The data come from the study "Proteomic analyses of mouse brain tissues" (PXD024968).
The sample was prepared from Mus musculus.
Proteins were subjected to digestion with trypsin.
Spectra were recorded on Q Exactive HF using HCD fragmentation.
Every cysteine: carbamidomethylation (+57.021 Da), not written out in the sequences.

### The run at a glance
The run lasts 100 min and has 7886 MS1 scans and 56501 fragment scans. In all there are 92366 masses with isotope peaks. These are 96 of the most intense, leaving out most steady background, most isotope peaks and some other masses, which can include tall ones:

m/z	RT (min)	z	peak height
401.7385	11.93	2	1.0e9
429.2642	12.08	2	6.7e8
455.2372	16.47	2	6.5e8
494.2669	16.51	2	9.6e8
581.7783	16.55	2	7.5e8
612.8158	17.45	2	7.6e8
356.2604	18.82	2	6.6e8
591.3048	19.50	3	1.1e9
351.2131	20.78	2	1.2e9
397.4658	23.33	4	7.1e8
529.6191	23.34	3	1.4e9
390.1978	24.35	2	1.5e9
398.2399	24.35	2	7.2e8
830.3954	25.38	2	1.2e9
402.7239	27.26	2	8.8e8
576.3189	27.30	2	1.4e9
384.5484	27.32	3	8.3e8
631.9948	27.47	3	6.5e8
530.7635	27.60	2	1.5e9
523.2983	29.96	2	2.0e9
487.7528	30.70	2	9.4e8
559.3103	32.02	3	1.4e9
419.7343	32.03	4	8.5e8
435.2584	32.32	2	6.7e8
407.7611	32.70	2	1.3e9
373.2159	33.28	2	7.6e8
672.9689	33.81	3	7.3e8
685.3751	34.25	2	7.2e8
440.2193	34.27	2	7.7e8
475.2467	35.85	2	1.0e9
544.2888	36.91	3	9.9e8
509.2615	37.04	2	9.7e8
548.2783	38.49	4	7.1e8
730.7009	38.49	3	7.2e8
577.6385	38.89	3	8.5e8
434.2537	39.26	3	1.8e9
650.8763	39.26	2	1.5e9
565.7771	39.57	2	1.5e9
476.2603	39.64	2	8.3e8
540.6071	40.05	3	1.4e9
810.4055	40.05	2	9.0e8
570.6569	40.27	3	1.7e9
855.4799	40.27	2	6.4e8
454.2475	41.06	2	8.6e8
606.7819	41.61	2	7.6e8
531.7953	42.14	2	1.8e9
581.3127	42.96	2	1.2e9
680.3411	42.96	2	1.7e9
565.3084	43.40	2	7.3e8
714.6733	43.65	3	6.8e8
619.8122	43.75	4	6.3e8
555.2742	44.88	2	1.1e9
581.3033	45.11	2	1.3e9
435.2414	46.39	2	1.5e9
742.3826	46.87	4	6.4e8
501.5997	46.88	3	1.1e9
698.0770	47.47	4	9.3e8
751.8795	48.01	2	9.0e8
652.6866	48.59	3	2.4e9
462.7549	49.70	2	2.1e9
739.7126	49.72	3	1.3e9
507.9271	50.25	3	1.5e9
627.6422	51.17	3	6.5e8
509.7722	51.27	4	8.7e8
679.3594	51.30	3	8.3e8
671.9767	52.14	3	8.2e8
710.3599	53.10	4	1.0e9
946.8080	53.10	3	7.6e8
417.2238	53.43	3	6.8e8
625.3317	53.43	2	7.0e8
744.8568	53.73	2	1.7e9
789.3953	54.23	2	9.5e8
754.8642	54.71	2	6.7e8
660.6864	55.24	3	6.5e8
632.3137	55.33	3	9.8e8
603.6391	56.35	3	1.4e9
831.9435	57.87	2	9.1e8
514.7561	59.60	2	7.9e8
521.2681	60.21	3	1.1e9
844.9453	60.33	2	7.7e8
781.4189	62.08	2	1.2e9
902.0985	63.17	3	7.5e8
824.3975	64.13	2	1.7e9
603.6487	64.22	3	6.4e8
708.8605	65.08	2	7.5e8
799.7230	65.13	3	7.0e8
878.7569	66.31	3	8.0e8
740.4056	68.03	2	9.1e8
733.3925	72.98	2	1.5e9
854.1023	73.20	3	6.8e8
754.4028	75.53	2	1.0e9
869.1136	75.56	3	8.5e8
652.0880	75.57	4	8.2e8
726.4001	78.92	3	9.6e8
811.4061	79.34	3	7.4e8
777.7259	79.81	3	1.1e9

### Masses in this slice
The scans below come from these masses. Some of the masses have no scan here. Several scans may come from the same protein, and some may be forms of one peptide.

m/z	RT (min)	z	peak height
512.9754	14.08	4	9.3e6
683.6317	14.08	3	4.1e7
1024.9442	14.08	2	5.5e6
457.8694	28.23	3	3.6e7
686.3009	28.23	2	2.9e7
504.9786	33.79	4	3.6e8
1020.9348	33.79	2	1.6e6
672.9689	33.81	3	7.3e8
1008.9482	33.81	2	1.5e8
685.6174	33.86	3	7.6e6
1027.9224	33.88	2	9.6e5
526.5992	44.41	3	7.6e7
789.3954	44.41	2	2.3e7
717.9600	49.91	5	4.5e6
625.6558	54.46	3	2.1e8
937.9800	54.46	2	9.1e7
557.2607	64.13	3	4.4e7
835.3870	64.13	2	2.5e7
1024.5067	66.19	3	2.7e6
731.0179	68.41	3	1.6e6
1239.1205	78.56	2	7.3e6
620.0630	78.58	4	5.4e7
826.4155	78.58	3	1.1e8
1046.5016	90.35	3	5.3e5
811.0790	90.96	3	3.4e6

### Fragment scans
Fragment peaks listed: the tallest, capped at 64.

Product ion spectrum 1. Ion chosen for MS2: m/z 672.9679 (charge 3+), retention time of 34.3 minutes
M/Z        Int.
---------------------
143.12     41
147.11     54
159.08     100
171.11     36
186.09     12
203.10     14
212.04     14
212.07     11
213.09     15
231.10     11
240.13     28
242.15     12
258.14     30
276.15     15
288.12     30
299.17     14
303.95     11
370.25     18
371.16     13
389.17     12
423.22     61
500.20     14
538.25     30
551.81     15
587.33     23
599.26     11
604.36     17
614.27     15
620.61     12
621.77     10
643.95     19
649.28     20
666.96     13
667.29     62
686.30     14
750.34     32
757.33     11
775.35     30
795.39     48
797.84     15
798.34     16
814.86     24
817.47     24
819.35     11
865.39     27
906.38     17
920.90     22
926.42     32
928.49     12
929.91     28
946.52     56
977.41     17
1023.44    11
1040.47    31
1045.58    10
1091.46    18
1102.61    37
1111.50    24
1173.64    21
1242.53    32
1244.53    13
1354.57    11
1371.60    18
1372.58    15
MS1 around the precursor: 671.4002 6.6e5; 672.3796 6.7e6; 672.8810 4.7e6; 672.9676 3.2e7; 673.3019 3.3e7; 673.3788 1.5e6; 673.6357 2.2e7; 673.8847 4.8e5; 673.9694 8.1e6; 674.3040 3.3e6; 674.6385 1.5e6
Match: SAETEKEMANMKEDFEK (secure, 99%)
Protein: Myosin-4 (Myh4, Q5SX39)
Fragment ions: 147.11: y(1) | 276.15: y(2) | 423.22: y(3) | 538.25: y(4) | 667.29: y(5) | 795.39: y(6) | 926.42: y(7) | 1040.47: y(8) | 1111.50: y(9) | 1242.53: y(10) | 621.77: y(10)²⁺ | 1371.60: y(11) | 686.30: y(11)²⁺ | 750.34: y(12)²⁺ | 814.86: y(13)²⁺ | 865.39: y(14)²⁺ | 929.91: y(15)²⁺ | 643.95: y(16)³⁺ | 159.08: b(2) | 288.12: b(3) | 389.17: b(4) | 775.35: b(7) | 906.38: b(8) | 977.41: b(9) | 1091.46: b(10) | 797.84: b(14)²⁺ | 258.14: y(2)-H2O | 649.28: y(5)-H2O | 1023.44: y(8)-NH3 | 1354.57: y(11)-NH3 | 920.90: y(15)-H2O²⁺ | 371.16: b(4)-H2O | 500.20: b(5)-H2O | 757.33: b(7)-H2O | 666.96: precursor-H2O³⁺ | 186.09: internal AN | 203.10: internal ET-CO | 213.09: internal ET-H2O | 231.10: internal ET
Further peaks fit a co-eluting peptide: GLAGVENVSELKK, 2+, precursor 672.38. Ions: 171.11: b(2) | 242.15: b(3) | 299.17: b(4) | 604.36: y(5) | 817.47: y(7) | 1045.58: y(9) | 1102.61: y(10) | 1173.64: y(11)

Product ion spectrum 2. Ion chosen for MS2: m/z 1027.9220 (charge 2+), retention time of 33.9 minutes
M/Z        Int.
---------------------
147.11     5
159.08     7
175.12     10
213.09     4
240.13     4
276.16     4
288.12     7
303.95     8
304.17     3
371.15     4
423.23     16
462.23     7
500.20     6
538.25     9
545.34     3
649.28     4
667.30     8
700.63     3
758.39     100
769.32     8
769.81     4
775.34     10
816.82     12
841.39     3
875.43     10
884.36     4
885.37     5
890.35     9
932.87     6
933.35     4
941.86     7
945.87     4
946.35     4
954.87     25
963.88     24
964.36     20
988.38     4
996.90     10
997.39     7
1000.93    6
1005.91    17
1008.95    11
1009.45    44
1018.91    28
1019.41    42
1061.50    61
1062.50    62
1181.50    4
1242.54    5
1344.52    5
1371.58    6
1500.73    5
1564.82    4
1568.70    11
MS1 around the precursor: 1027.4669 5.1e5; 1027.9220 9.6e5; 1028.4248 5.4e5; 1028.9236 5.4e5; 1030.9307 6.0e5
Compared with scan 1, this peptide measures about 37.95 Da heavier. The peaks in common include scan 1's b(3), y(1), y(2), y(3), y(4), y(5), y(10) and y(11). Shifted by that mass, divided by the ion's charge: scan 1's b(14)²⁺ to 816.82, y(14)²⁺ to 884.36.
Match: SAETEKEMANMKEDFEK with a calcium ion in place of two protons (+37.947 Da) (unlocalised) (probable, 90%)
Protein: Myosin-4 (Myh4, Q5SX39)
Fragment ions: 147.11: y(1) | 276.16: y(2) | 423.23: y(3) | 538.25: y(4) | 667.30: y(5) | 1242.54: y(10) | 1371.58: y(11) | 884.36: y(14)²⁺ | 159.08: b(2) | 288.12: b(3) | 816.82: b(14)²⁺ | 890.35: b(15)²⁺ | 954.87: b(16)²⁺ | 649.28: y(5)-H2O | 371.15: b(4)-H2O | 945.87: b(16)-H2O²⁺ | 946.35: b(16)-NH3²⁺ | 1018.91: precursor-H2O²⁺ | 1019.41: precursor-NH3²⁺

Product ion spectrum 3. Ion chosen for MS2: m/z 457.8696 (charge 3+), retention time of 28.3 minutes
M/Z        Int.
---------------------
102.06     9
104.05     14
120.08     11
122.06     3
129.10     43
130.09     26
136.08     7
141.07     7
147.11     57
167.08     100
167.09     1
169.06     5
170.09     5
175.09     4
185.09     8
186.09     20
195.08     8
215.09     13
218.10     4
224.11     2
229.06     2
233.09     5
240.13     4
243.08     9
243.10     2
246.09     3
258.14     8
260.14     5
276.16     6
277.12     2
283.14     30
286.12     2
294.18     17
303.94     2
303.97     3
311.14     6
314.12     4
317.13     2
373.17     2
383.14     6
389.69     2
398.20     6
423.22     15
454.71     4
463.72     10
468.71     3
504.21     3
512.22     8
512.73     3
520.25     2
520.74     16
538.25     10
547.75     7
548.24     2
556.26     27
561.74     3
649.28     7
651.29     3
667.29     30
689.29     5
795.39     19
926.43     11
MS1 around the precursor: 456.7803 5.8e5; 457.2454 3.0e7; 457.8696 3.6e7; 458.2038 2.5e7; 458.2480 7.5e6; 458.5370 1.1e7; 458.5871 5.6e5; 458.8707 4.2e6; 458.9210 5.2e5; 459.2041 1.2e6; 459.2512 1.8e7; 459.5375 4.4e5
Against scan 1, the neutral mass is about 645.29 Da lighter. Shared peaks include scan 1's y(1), y(2), y(3), y(4), y(5), y(6) and y(7).
Match: EMANMKEDFEK (secure, 99%)
Protein: Myosin-4 (Myh4, Q5SX39)
Fragment ions: 147.11: y(1) | 276.16: y(2) | 423.22: y(3) | 538.25: y(4) | 667.29: y(5) | 795.39: y(6) | 398.20: y(6)²⁺ | 926.43: y(7) | 463.72: y(7)²⁺ | 520.74: y(8)²⁺ | 556.26: y(9)²⁺ | 129.10: y(1)-H2O | 130.09: y(1)-NH3 | 258.14: y(2)-H2O | 520.25: y(4)-H2O | 649.28: y(5)-H2O | 389.69: y(6)-NH3²⁺ | 454.71: y(7)-H2O²⁺ | 512.22: y(8)-NH3²⁺ | 547.75: y(9)-NH3²⁺ | 243.08: b(2)-H2O | 314.12: b(3)-H2O | 102.06: a(1) | 233.09: a(2) | 186.09: internal AN | 218.10: internal NM-CO | 246.09: internal NM | 260.14: internal MK | 277.12: internal FE | 317.13: internal MAN | 373.17: internal KED | 504.21: internal MKED | 104.05: immonium M | 120.08: immonium F

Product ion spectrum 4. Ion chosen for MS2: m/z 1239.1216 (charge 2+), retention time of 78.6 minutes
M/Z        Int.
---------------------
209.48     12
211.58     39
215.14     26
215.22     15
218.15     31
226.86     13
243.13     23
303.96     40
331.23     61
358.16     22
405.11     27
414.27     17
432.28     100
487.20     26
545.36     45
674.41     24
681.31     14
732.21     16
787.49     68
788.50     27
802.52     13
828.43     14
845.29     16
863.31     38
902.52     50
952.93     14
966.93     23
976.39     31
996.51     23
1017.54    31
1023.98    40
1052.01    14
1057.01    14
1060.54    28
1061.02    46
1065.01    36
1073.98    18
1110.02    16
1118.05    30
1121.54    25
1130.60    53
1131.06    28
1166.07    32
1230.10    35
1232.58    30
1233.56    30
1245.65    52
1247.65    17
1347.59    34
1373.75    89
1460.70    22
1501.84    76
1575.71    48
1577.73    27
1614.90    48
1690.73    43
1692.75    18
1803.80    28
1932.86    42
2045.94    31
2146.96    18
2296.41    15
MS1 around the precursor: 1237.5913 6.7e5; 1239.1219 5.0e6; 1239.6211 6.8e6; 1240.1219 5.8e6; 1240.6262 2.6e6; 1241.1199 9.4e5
Match: LEDECSELKKDIDDLELTLAK (secure, 99%)
Protein: Myosin-4 (Myh4, Q5SX39) (or a close relative)
Fragment ions: 218.15: y(2) | 331.23: y(3) | 432.28: y(4) | 545.36: y(5) | 674.41: y(6) | 787.49: y(7) | 902.52: y(8) | 1017.54: y(9) | 1130.60: y(10) | 1245.65: y(11) | 1373.75: y(12) | 1501.84: y(13) | 1614.90: y(14) | 1060.54: y(18)²⁺ | 1118.05: y(19)²⁺ | 243.13: b(2) | 358.16: b(3) | 487.20: b(4) | 863.31: b(7) | 976.39: b(8) | 1232.58: b(10) | 1347.59: b(11) | 1460.70: b(12) | 1575.71: b(13) | 1690.73: b(14) | 1803.80: b(15) | 1932.86: b(16) | 966.93: b(16)²⁺ | 2045.94: b(17) | 2146.96: b(18) | 1073.98: b(18)²⁺ | 1166.07: b(20)²⁺ | 414.27: y(4)-H2O | 1052.01: y(18)-NH3²⁺ | 845.29: b(7)-H2O | 1065.01: b(18)-H2O²⁺ | 1121.54: b(19)-H2O²⁺ | 215.14: a(2) | 1230.10: precursor-H2O²⁺ | 405.11: internal DEC

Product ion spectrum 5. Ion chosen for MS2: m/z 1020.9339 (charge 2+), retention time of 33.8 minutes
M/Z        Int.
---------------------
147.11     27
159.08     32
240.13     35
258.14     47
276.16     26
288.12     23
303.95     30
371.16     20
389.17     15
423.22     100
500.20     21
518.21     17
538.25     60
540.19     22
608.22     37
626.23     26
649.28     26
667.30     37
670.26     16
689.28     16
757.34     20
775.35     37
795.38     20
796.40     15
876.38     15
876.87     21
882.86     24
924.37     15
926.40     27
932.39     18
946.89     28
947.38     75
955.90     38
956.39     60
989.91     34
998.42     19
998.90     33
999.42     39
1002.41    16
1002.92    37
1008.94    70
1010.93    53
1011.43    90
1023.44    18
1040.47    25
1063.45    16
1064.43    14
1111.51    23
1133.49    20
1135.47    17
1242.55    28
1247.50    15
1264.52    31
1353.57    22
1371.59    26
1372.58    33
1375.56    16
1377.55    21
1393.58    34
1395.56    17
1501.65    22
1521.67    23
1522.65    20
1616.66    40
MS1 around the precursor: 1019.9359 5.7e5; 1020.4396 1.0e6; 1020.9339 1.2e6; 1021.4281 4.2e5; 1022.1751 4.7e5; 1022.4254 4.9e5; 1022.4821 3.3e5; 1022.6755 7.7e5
Compared with scan 1, the neutral mass is about 23.97 Da heavier. The peaks in common include scan 1's y(3), y(4), y(5), y(6), y(8), y(9), y(10) and y(11).
Match: SAETEKEMANMKEDFEK plus an aluminium ion in place of three protons (+23.958 Da), site not determined (probable, 90%)
Protein: Myosin-4 (Myh4, Q5SX39)
Fragment ions: 147.11: y(1) | 276.16: y(2) | 423.22: y(3) | 538.25: y(4) | 667.30: y(5) | 795.38: y(6) | 1040.47: y(8) | 1111.51: y(9) | 1242.55: y(10) | 1371.59: y(11) | 159.08: b(2) | 288.12: b(3) | 389.17: b(4) | 670.26: b(6) | 258.14: y(2)-H2O | 649.28: y(5)-H2O | 1023.44: y(8)-NH3 | 1353.57: y(11)-H2O | 371.16: b(4)-H2O

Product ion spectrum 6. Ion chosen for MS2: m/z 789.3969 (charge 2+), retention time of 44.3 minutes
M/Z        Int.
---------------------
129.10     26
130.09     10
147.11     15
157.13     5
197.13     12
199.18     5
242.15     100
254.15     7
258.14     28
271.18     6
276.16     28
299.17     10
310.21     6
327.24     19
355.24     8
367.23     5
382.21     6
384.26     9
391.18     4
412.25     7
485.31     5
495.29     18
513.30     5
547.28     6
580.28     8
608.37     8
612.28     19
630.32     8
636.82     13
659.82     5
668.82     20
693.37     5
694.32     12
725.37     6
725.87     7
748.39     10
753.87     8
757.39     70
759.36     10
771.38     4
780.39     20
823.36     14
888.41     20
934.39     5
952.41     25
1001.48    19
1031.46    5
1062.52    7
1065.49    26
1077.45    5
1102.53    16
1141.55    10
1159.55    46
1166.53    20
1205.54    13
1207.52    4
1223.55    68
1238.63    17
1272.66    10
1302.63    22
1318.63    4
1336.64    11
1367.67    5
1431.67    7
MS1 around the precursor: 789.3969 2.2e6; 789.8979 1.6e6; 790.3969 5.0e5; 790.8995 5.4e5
Match: AGLLGTLEEM(+15.99)RDEK (secure, 99%)
Protein: Myosin-4 (Myh4, Q5SX39)
Fragment ions: 147.11: y(1) | 276.16: y(2) | 391.18: y(3) | 547.28: y(4) | 694.32: y(5) | 823.36: y(6) | 952.41: y(7) | 1065.49: y(8) | 1166.53: y(9) | 1223.55: y(10) | 612.28: y(10)²⁺ | 1336.64: y(11) | 668.82: y(11)²⁺ | 725.37: y(12)²⁺ | 753.87: y(13)²⁺ | 242.15: b(3) | 355.24: b(4) | 412.25: b(5) | 513.30: b(6) | 1302.63: b(12) | 1431.67: b(13) | 129.10: y(1)-H2O | 130.09: y(1)-NH3 | 258.14: y(2)-H2O | 630.32: y(5)-CH4SO | 759.36: y(6)-CH4SO | 888.41: y(7)-CH4SO | 934.39: y(7)-H2O | 1001.48: y(8)-CH4SO | 1102.53: y(9)-CH4SO | 1159.55: y(10)-CH4SO | 1205.54: y(10)-H2O | 580.28: y(10)-CH4SO²⁺ | 1318.63: y(11)-H2O | 636.82: y(11)-CH4SO²⁺ | 659.82: y(11)-H2O²⁺ | 693.37: y(12)-CH4SO²⁺ | 495.29: b(6)-H2O | 608.37: b(7)-H2O | 1238.63: b(12)-CH4SO | 1367.67: b(13)-CH4SO | 327.24: a(4) | 384.26: a(5) | 485.31: a(6) | 757.39: precursor-CH4SO²⁺ | 780.39: precursor-H2O²⁺ | 725.87: y(12)²⁺ iso1

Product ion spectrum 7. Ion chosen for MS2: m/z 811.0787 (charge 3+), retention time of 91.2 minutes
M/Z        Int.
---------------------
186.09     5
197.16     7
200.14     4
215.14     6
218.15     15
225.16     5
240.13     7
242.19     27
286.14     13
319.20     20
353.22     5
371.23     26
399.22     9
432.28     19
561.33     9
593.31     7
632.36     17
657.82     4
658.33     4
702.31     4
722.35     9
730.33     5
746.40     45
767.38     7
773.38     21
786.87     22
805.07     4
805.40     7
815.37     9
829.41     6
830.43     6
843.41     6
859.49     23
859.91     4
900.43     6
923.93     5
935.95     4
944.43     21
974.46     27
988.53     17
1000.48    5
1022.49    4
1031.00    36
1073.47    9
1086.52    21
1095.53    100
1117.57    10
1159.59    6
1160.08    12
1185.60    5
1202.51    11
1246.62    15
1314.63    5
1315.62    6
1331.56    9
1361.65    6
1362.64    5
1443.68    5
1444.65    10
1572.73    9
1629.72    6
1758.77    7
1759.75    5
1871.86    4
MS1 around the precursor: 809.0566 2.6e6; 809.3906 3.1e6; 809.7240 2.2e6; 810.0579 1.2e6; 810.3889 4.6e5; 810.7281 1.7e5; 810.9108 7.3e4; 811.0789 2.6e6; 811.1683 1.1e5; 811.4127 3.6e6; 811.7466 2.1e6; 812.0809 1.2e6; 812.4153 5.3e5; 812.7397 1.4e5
Match: IKELTERAEDEEEINAELTAK (secure, 99%)
Protein: Myosin-4 (Myh4, Q5SX39)
Fragment ions: 218.15: y(2) | 319.20: y(3) | 432.28: y(4) | 561.33: y(5) | 632.36: y(6) | 746.40: y(7) | 859.49: y(8) | 988.53: y(9) | 1117.57: y(10) | 1246.62: y(11) | 1361.65: y(12) | 923.93: y(16)²⁺ | 974.46: y(17)²⁺ | 1031.00: y(18)²⁺ | 1095.53: y(19)²⁺ | 773.38: y(20)³⁺ | 242.19: b(2) | 371.23: b(3) | 1185.60: b(10) | 593.31: b(10)²⁺ | 657.82: b(11)²⁺ | 1443.68: b(12) | 722.35: b(12)²⁺ | 1572.73: b(13) | 786.87: b(13)²⁺ | 843.41: b(14)²⁺ | 900.43: b(15)²⁺ | 935.95: b(16)²⁺ | 1000.48: b(17)²⁺ | 200.14: y(2)-H2O | 1022.49: y(18)-NH3²⁺ | 1086.52: y(19)-H2O²⁺ | 225.16: b(2)-NH3 | 353.22: b(3)-H2O | 805.07: precursor-H2O³⁺ | 805.40: precursor-NH3³⁺ | 186.09: internal NA | 215.14: internal LT | 658.33: b(11)²⁺ iso1

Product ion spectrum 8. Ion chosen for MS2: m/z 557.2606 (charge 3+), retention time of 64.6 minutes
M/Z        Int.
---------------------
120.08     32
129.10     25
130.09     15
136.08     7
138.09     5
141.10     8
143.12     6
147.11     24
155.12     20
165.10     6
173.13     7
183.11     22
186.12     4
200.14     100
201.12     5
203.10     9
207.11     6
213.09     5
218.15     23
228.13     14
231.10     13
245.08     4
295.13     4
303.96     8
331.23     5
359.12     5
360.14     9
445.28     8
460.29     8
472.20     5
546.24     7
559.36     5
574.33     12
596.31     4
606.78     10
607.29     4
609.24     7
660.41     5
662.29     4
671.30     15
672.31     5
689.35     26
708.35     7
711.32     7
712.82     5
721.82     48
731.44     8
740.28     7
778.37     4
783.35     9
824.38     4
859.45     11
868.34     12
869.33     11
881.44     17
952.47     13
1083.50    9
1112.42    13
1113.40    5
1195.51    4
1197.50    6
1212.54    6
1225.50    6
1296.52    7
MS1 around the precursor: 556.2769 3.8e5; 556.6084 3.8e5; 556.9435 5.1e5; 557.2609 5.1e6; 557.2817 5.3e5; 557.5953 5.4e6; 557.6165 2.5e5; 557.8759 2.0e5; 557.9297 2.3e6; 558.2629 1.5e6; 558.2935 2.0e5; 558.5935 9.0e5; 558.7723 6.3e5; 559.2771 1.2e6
Match: NLTEEMAGLDENIAK plus a sodium ion in place of a proton (+21.982 Da), site not determined (probable, 90%)
Protein: Myosin-4 (Myh4, Q5SX39) (or a close relative)
Fragment ions: 147.11: y(1) | 218.15: y(2) | 331.23: y(3) | 445.28: y(4) | 574.33: y(5) | 689.35: y(6) | 859.45: y(8) | 1212.54: y(11) | 606.78: y(11)²⁺ | 671.30: y(12)²⁺ | 721.82: y(13)²⁺ | 778.37: y(14)²⁺ | 228.13: b(2) | 609.24: b(5) | 740.28: b(6) | 868.34: b(8) | 1225.50: b(11) | 129.10: y(1)-H2O | 130.09: y(1)-NH3 | 201.12: y(2)-NH3 | 672.31: y(6)-NH3 | 1195.51: y(11)-NH3 | 662.29: y(12)-H2O²⁺ | 712.82: y(13)-H2O²⁺ | 200.14: a(2) | 1197.50: a(11) | 203.10: internal TE-CO | 213.09: internal TE-H2O | 231.10: internal TE | 245.08: internal DE | 359.12: internal DEN | 472.20: internal LDEN

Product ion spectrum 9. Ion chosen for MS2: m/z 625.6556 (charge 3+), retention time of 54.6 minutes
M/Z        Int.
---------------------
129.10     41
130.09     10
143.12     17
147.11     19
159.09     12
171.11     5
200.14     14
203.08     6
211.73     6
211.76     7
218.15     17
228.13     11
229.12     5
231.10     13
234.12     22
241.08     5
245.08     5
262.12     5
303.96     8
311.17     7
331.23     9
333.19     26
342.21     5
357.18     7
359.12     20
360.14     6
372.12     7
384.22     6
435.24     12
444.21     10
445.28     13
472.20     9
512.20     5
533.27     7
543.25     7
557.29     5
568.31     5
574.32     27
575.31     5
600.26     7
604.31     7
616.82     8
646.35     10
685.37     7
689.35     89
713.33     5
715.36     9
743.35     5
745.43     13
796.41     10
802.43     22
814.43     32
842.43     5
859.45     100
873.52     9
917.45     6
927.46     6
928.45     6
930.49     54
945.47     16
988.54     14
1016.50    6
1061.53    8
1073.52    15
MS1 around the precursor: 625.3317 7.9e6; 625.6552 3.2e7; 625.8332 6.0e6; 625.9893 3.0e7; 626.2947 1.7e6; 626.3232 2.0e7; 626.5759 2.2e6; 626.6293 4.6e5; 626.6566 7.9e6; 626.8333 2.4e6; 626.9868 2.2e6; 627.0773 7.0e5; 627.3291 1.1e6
Against scan 8, the neutral mass is about 205.19 Da heavier. Recurring here: scan 8's y(1), y(2), y(3), y(4), y(5), y(6) and y(8). Moved by the same mass: scan 8's b(5) to 814.43 (b(7) here), b(6) to 945.47 (b(8) here), b(8) to 1073.52 (b(10) here).
Match: VKNLTEEMAGLDENIAK (secure, 99%)
Protein: Myosin-4 (Myh4, Q5SX39) (or a close relative)
Fragment ions: 147.11: y(1) | 218.15: y(2) | 331.23: y(3) | 445.28: y(4) | 574.32: y(5) | 689.35: y(6) | 802.43: y(7) | 859.45: y(8) | 930.49: y(9) | 1061.53: y(10) | 342.21: b(3) | 814.43: b(7) | 945.47: b(8) | 1016.50: b(9) | 1073.52: b(10) | 129.10: y(1)-H2O | 130.09: y(1)-NH3 | 200.14: y(2)-H2O | 557.29: y(5)-NH3 | 842.43: y(8)-NH3 | 796.41: b(7)-H2O | 927.46: b(8)-H2O | 928.45: b(8)-NH3 | 143.12: internal GL-CO | 171.11: internal GL | 203.08: internal MA | 228.13: internal NL | 229.12: internal LD | 231.10: internal TE | 245.08: internal DE | 357.18: internal ENI | 359.12: internal DEN | 360.14: internal TEE | 472.20: internal LDEN
Further peaks fit a co-eluting peptide: NFDKVLAEWK, 2+, precursor 625.33. Ions: 262.12: b(2) | 333.19: y(2) | 533.27: y(4) | 604.31: b(5) | 646.35: y(5) | 745.43: y(6) | 873.52: y(7) | 988.54: y(8)

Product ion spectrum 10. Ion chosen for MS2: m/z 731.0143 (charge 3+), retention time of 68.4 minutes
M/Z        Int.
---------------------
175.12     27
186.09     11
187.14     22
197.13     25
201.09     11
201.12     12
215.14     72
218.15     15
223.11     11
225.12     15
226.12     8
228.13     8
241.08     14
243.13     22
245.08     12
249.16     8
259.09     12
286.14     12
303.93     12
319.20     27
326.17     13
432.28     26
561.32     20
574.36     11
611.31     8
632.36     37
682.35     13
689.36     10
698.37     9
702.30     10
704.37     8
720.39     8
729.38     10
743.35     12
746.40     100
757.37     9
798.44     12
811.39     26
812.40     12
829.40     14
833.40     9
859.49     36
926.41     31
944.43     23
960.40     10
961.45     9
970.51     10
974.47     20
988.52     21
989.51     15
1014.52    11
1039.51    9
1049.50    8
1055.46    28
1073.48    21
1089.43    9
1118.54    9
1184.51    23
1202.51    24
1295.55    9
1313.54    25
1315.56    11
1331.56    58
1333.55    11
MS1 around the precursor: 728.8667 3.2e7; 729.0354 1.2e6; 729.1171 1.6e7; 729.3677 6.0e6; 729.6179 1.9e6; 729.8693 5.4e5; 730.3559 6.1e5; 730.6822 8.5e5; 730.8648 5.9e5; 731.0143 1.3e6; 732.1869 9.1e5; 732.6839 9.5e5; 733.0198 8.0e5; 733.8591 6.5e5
Match: ELTERAEDEEEINAELTAK via the M+1 peak (probable, 90%)
Protein: Myosin-4 (Myh4, Q5SX39)
Fragment ions: 218.15: y(2) | 319.20: y(3) | 432.28: y(4) | 561.32: y(5) | 632.36: y(6) | 746.40: y(7) | 859.49: y(8) | 988.52: y(9) | 974.47: y(17)²⁺ | 243.13: b(2) | 829.40: b(7) | 944.43: b(8) | 1073.48: b(9) | 1202.51: b(10) | 1331.56: b(11) | 201.12: y(2)-NH3 | 729.38: y(7)-NH3 | 970.51: y(9)-H2O | 225.12: b(2)-H2O | 326.17: b(3)-H2O | 611.31: b(5)-H2O | 682.35: b(6)-H2O | 811.39: b(7)-H2O | 926.41: b(8)-H2O | 1055.46: b(9)-H2O | 1184.51: b(10)-H2O | 1313.54: b(11)-H2O | 215.14: a(2) | 186.09: internal NA | 201.09: internal AE | 228.13: internal IN | 241.08: internal EE-H2O | 245.08: internal ED | 259.09: internal EE

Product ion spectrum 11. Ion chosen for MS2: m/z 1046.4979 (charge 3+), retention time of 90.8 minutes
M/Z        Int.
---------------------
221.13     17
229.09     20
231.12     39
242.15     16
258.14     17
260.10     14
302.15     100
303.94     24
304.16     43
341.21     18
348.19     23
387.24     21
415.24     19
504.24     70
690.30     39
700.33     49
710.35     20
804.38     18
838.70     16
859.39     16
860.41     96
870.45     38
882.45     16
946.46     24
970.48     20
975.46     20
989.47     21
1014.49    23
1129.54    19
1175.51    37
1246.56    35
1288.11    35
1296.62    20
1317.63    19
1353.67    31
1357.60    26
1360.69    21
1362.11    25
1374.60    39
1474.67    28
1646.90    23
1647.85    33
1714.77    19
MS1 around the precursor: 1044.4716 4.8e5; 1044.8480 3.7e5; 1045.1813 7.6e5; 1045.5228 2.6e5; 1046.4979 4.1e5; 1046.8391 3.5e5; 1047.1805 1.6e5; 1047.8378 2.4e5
Match: MVALMQEKNDLQLQVQAEADGLADAEER and a sodium ion in place of a proton (+21.982 Da), position not fixed by the fragments (uncertain, 40%)
Protein: Myosin-4 (Myh4, Q5SX39), if the peptide is right
Fragment ions: 304.16: y(2) | 504.24: y(4) | 690.30: y(6) | 860.41: y(8) | 975.46: y(9) | 1175.51: y(11) | 1246.56: y(12) | 1374.60: y(13) | 1296.62: y(23)²⁺ | 1362.11: y(24)²⁺ | 231.12: b(2) | 302.15: b(3) | 415.24: b(4) | 882.45: b(15)²⁺ | 946.46: b(16)²⁺ | 1317.63: b(24)²⁺ | 1357.60: y(13)-NH3 | 1288.11: y(23)-NH3²⁺ | 387.24: a(4) | 242.15: internal LQ | 260.10: internal MQ

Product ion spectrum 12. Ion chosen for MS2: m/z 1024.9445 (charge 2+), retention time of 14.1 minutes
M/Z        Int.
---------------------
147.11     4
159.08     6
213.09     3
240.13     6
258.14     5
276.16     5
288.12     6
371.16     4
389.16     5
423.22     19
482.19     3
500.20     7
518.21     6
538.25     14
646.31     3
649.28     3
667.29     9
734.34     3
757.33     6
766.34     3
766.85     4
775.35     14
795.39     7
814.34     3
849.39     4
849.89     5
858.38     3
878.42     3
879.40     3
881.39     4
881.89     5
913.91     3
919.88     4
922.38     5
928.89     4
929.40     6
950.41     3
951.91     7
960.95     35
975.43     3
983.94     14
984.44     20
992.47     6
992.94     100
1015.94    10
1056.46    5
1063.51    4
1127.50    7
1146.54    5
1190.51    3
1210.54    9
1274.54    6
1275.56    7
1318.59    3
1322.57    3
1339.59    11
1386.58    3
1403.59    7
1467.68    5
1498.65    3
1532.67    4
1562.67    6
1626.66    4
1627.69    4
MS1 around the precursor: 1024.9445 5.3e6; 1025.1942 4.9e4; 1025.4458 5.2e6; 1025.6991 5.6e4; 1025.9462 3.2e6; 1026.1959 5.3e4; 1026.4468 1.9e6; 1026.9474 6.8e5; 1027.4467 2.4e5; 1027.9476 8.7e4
Relative to scan 1, the neutral mass is about 31.99 Da heavier. Shared peaks include that scan's b(4), b(7), y(1), y(2), y(3), y(4), y(5) and y(6). Shifted by that mass, divided by the ion's charge: scan 1's y(10) to 1274.54, y(11) to 1403.59, y(12)²⁺ to 766.34, y(14)²⁺ to 881.39.
Match: SAETEKEM(+15.99)ANM(+15.99)KEDFEK (secure, 99%)
Protein: Myosin-4 (Myh4, Q5SX39)
Fragment ions: 147.11: y(1) | 276.16: y(2) | 423.22: y(3) | 538.25: y(4) | 667.29: y(5) | 795.39: y(6) | 1056.46: y(8) | 1127.50: y(9) | 1274.54: y(10) | 1403.59: y(11) | 766.34: y(12)²⁺ | 881.39: y(14)²⁺ | 159.08: b(2) | 288.12: b(3) | 389.16: b(4) | 518.21: b(5) | 646.31: b(6) | 775.35: b(7) | 922.38: b(8) | 1626.66: b(14) | 258.14: y(2)-H2O | 649.28: y(5)-H2O | 878.42: y(7)-CH4SO | 992.47: y(8)-CH4SO | 1063.51: y(9)-CH4SO | 1210.54: y(10)-CH4SO | 1339.59: y(11)-CH4SO | 1467.68: y(12)-CH4SO | 734.34: y(12)-CH4SO²⁺ | 849.39: y(14)-CH4SO²⁺ | 371.16: b(4)-H2O | 500.20: b(5)-H2O | 757.33: b(7)-H2O | 858.38: b(8)-CH4SO | 1318.59: b(12)-CH4SO | 1562.67: b(14)-CH4SO | 992.94: precursor-CH4SO²⁺ | 1015.94: precursor-H2O²⁺ | 766.85: y(12)²⁺ iso1 | 849.89: y(14)-CH4SO²⁺ iso1 | 881.89: y(14)²⁺ iso1

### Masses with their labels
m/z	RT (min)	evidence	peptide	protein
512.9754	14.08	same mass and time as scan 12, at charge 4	SAETEKEM(+15.99)ANM(+15.99)KEDFEK	Myh4
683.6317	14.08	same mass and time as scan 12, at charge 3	SAETEKEM(+15.99)ANM(+15.99)KEDFEK	Myh4
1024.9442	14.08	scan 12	SAETEKEM(+15.99)ANM(+15.99)KEDFEK	Myh4
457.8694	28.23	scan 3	EMANMKEDFEK	Myh4
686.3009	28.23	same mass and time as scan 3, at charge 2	EMANMKEDFEK	Myh4
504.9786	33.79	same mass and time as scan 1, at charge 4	SAETEKEMANMKEDFEK	Myh4
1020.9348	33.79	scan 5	SAETEKEMANMKEDFEK, carrying an aluminium ion in place of three protons (+23.958 Da) at an undetermined site	Myh4
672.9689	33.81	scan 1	SAETEKEMANMKEDFEK	Myh4
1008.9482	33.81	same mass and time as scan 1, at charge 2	SAETEKEMANMKEDFEK	Myh4
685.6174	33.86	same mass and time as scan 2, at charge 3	SAETEKEMANMKEDFEK with a calcium ion in place of two protons (+37.947 Da) (unlocalised)	Myh4
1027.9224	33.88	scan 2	SAETEKEMANMKEDFEK plus a calcium ion in place of two protons (+37.947 Da), site not determined	Myh4
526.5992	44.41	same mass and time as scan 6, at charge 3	AGLLGTLEEM(+15.99)RDEK	Myh4
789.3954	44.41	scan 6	AGLLGTLEEM(+15.99)RDEK	Myh4
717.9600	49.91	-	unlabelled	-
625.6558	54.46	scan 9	VKNLTEEMAGLDENIAK	Myh4 (or a close relative)
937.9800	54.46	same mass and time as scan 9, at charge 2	VKNLTEEMAGLDENIAK	Myh4 (or a close relative)
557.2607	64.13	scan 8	NLTEEMAGLDENIAK, carrying a sodium ion in place of a proton (+21.982 Da) at an undetermined site	Myh4 (or a close relative)
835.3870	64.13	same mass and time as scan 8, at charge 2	NLTEEMAGLDENIAK and a sodium ion in place of a proton (+21.982 Da), position not fixed by the fragments	Myh4 (or a close relative)
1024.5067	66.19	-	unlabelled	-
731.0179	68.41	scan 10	ELTERAEDEEEINAELTAK via the M+1 peak	Myh4
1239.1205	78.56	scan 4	LEDECSELKKDIDDLELTLAK	Myh4 (or a close relative)
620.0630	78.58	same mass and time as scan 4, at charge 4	LEDECSELKKDIDDLELTLAK	Myh4 (or a close relative)
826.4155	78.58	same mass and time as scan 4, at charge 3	LEDECSELKKDIDDLELTLAK	Myh4 (or a close relative)
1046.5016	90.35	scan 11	MVALMQEKNDLQLQVQAEADGLADAEER, carrying a sodium ion in place of a proton (+21.982 Da) at an undetermined site (only a guess)	Myh4, if the peptide is right
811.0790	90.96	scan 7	IKELTERAEDEEEINAELTAK	Myh4

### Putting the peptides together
- Scans 1, 2, 3, 4, 5, 6, 7, 8, 9, 10 and 12: 8 peptides of Myosin-4 (Myh4, Q5SX39). These scans cover residues 771-784, 846-862, 923-943, 947-967 and 979-995 of its 1939 residues. 3 of the peptides could also come from a close relative. Scan 11 may belong here too.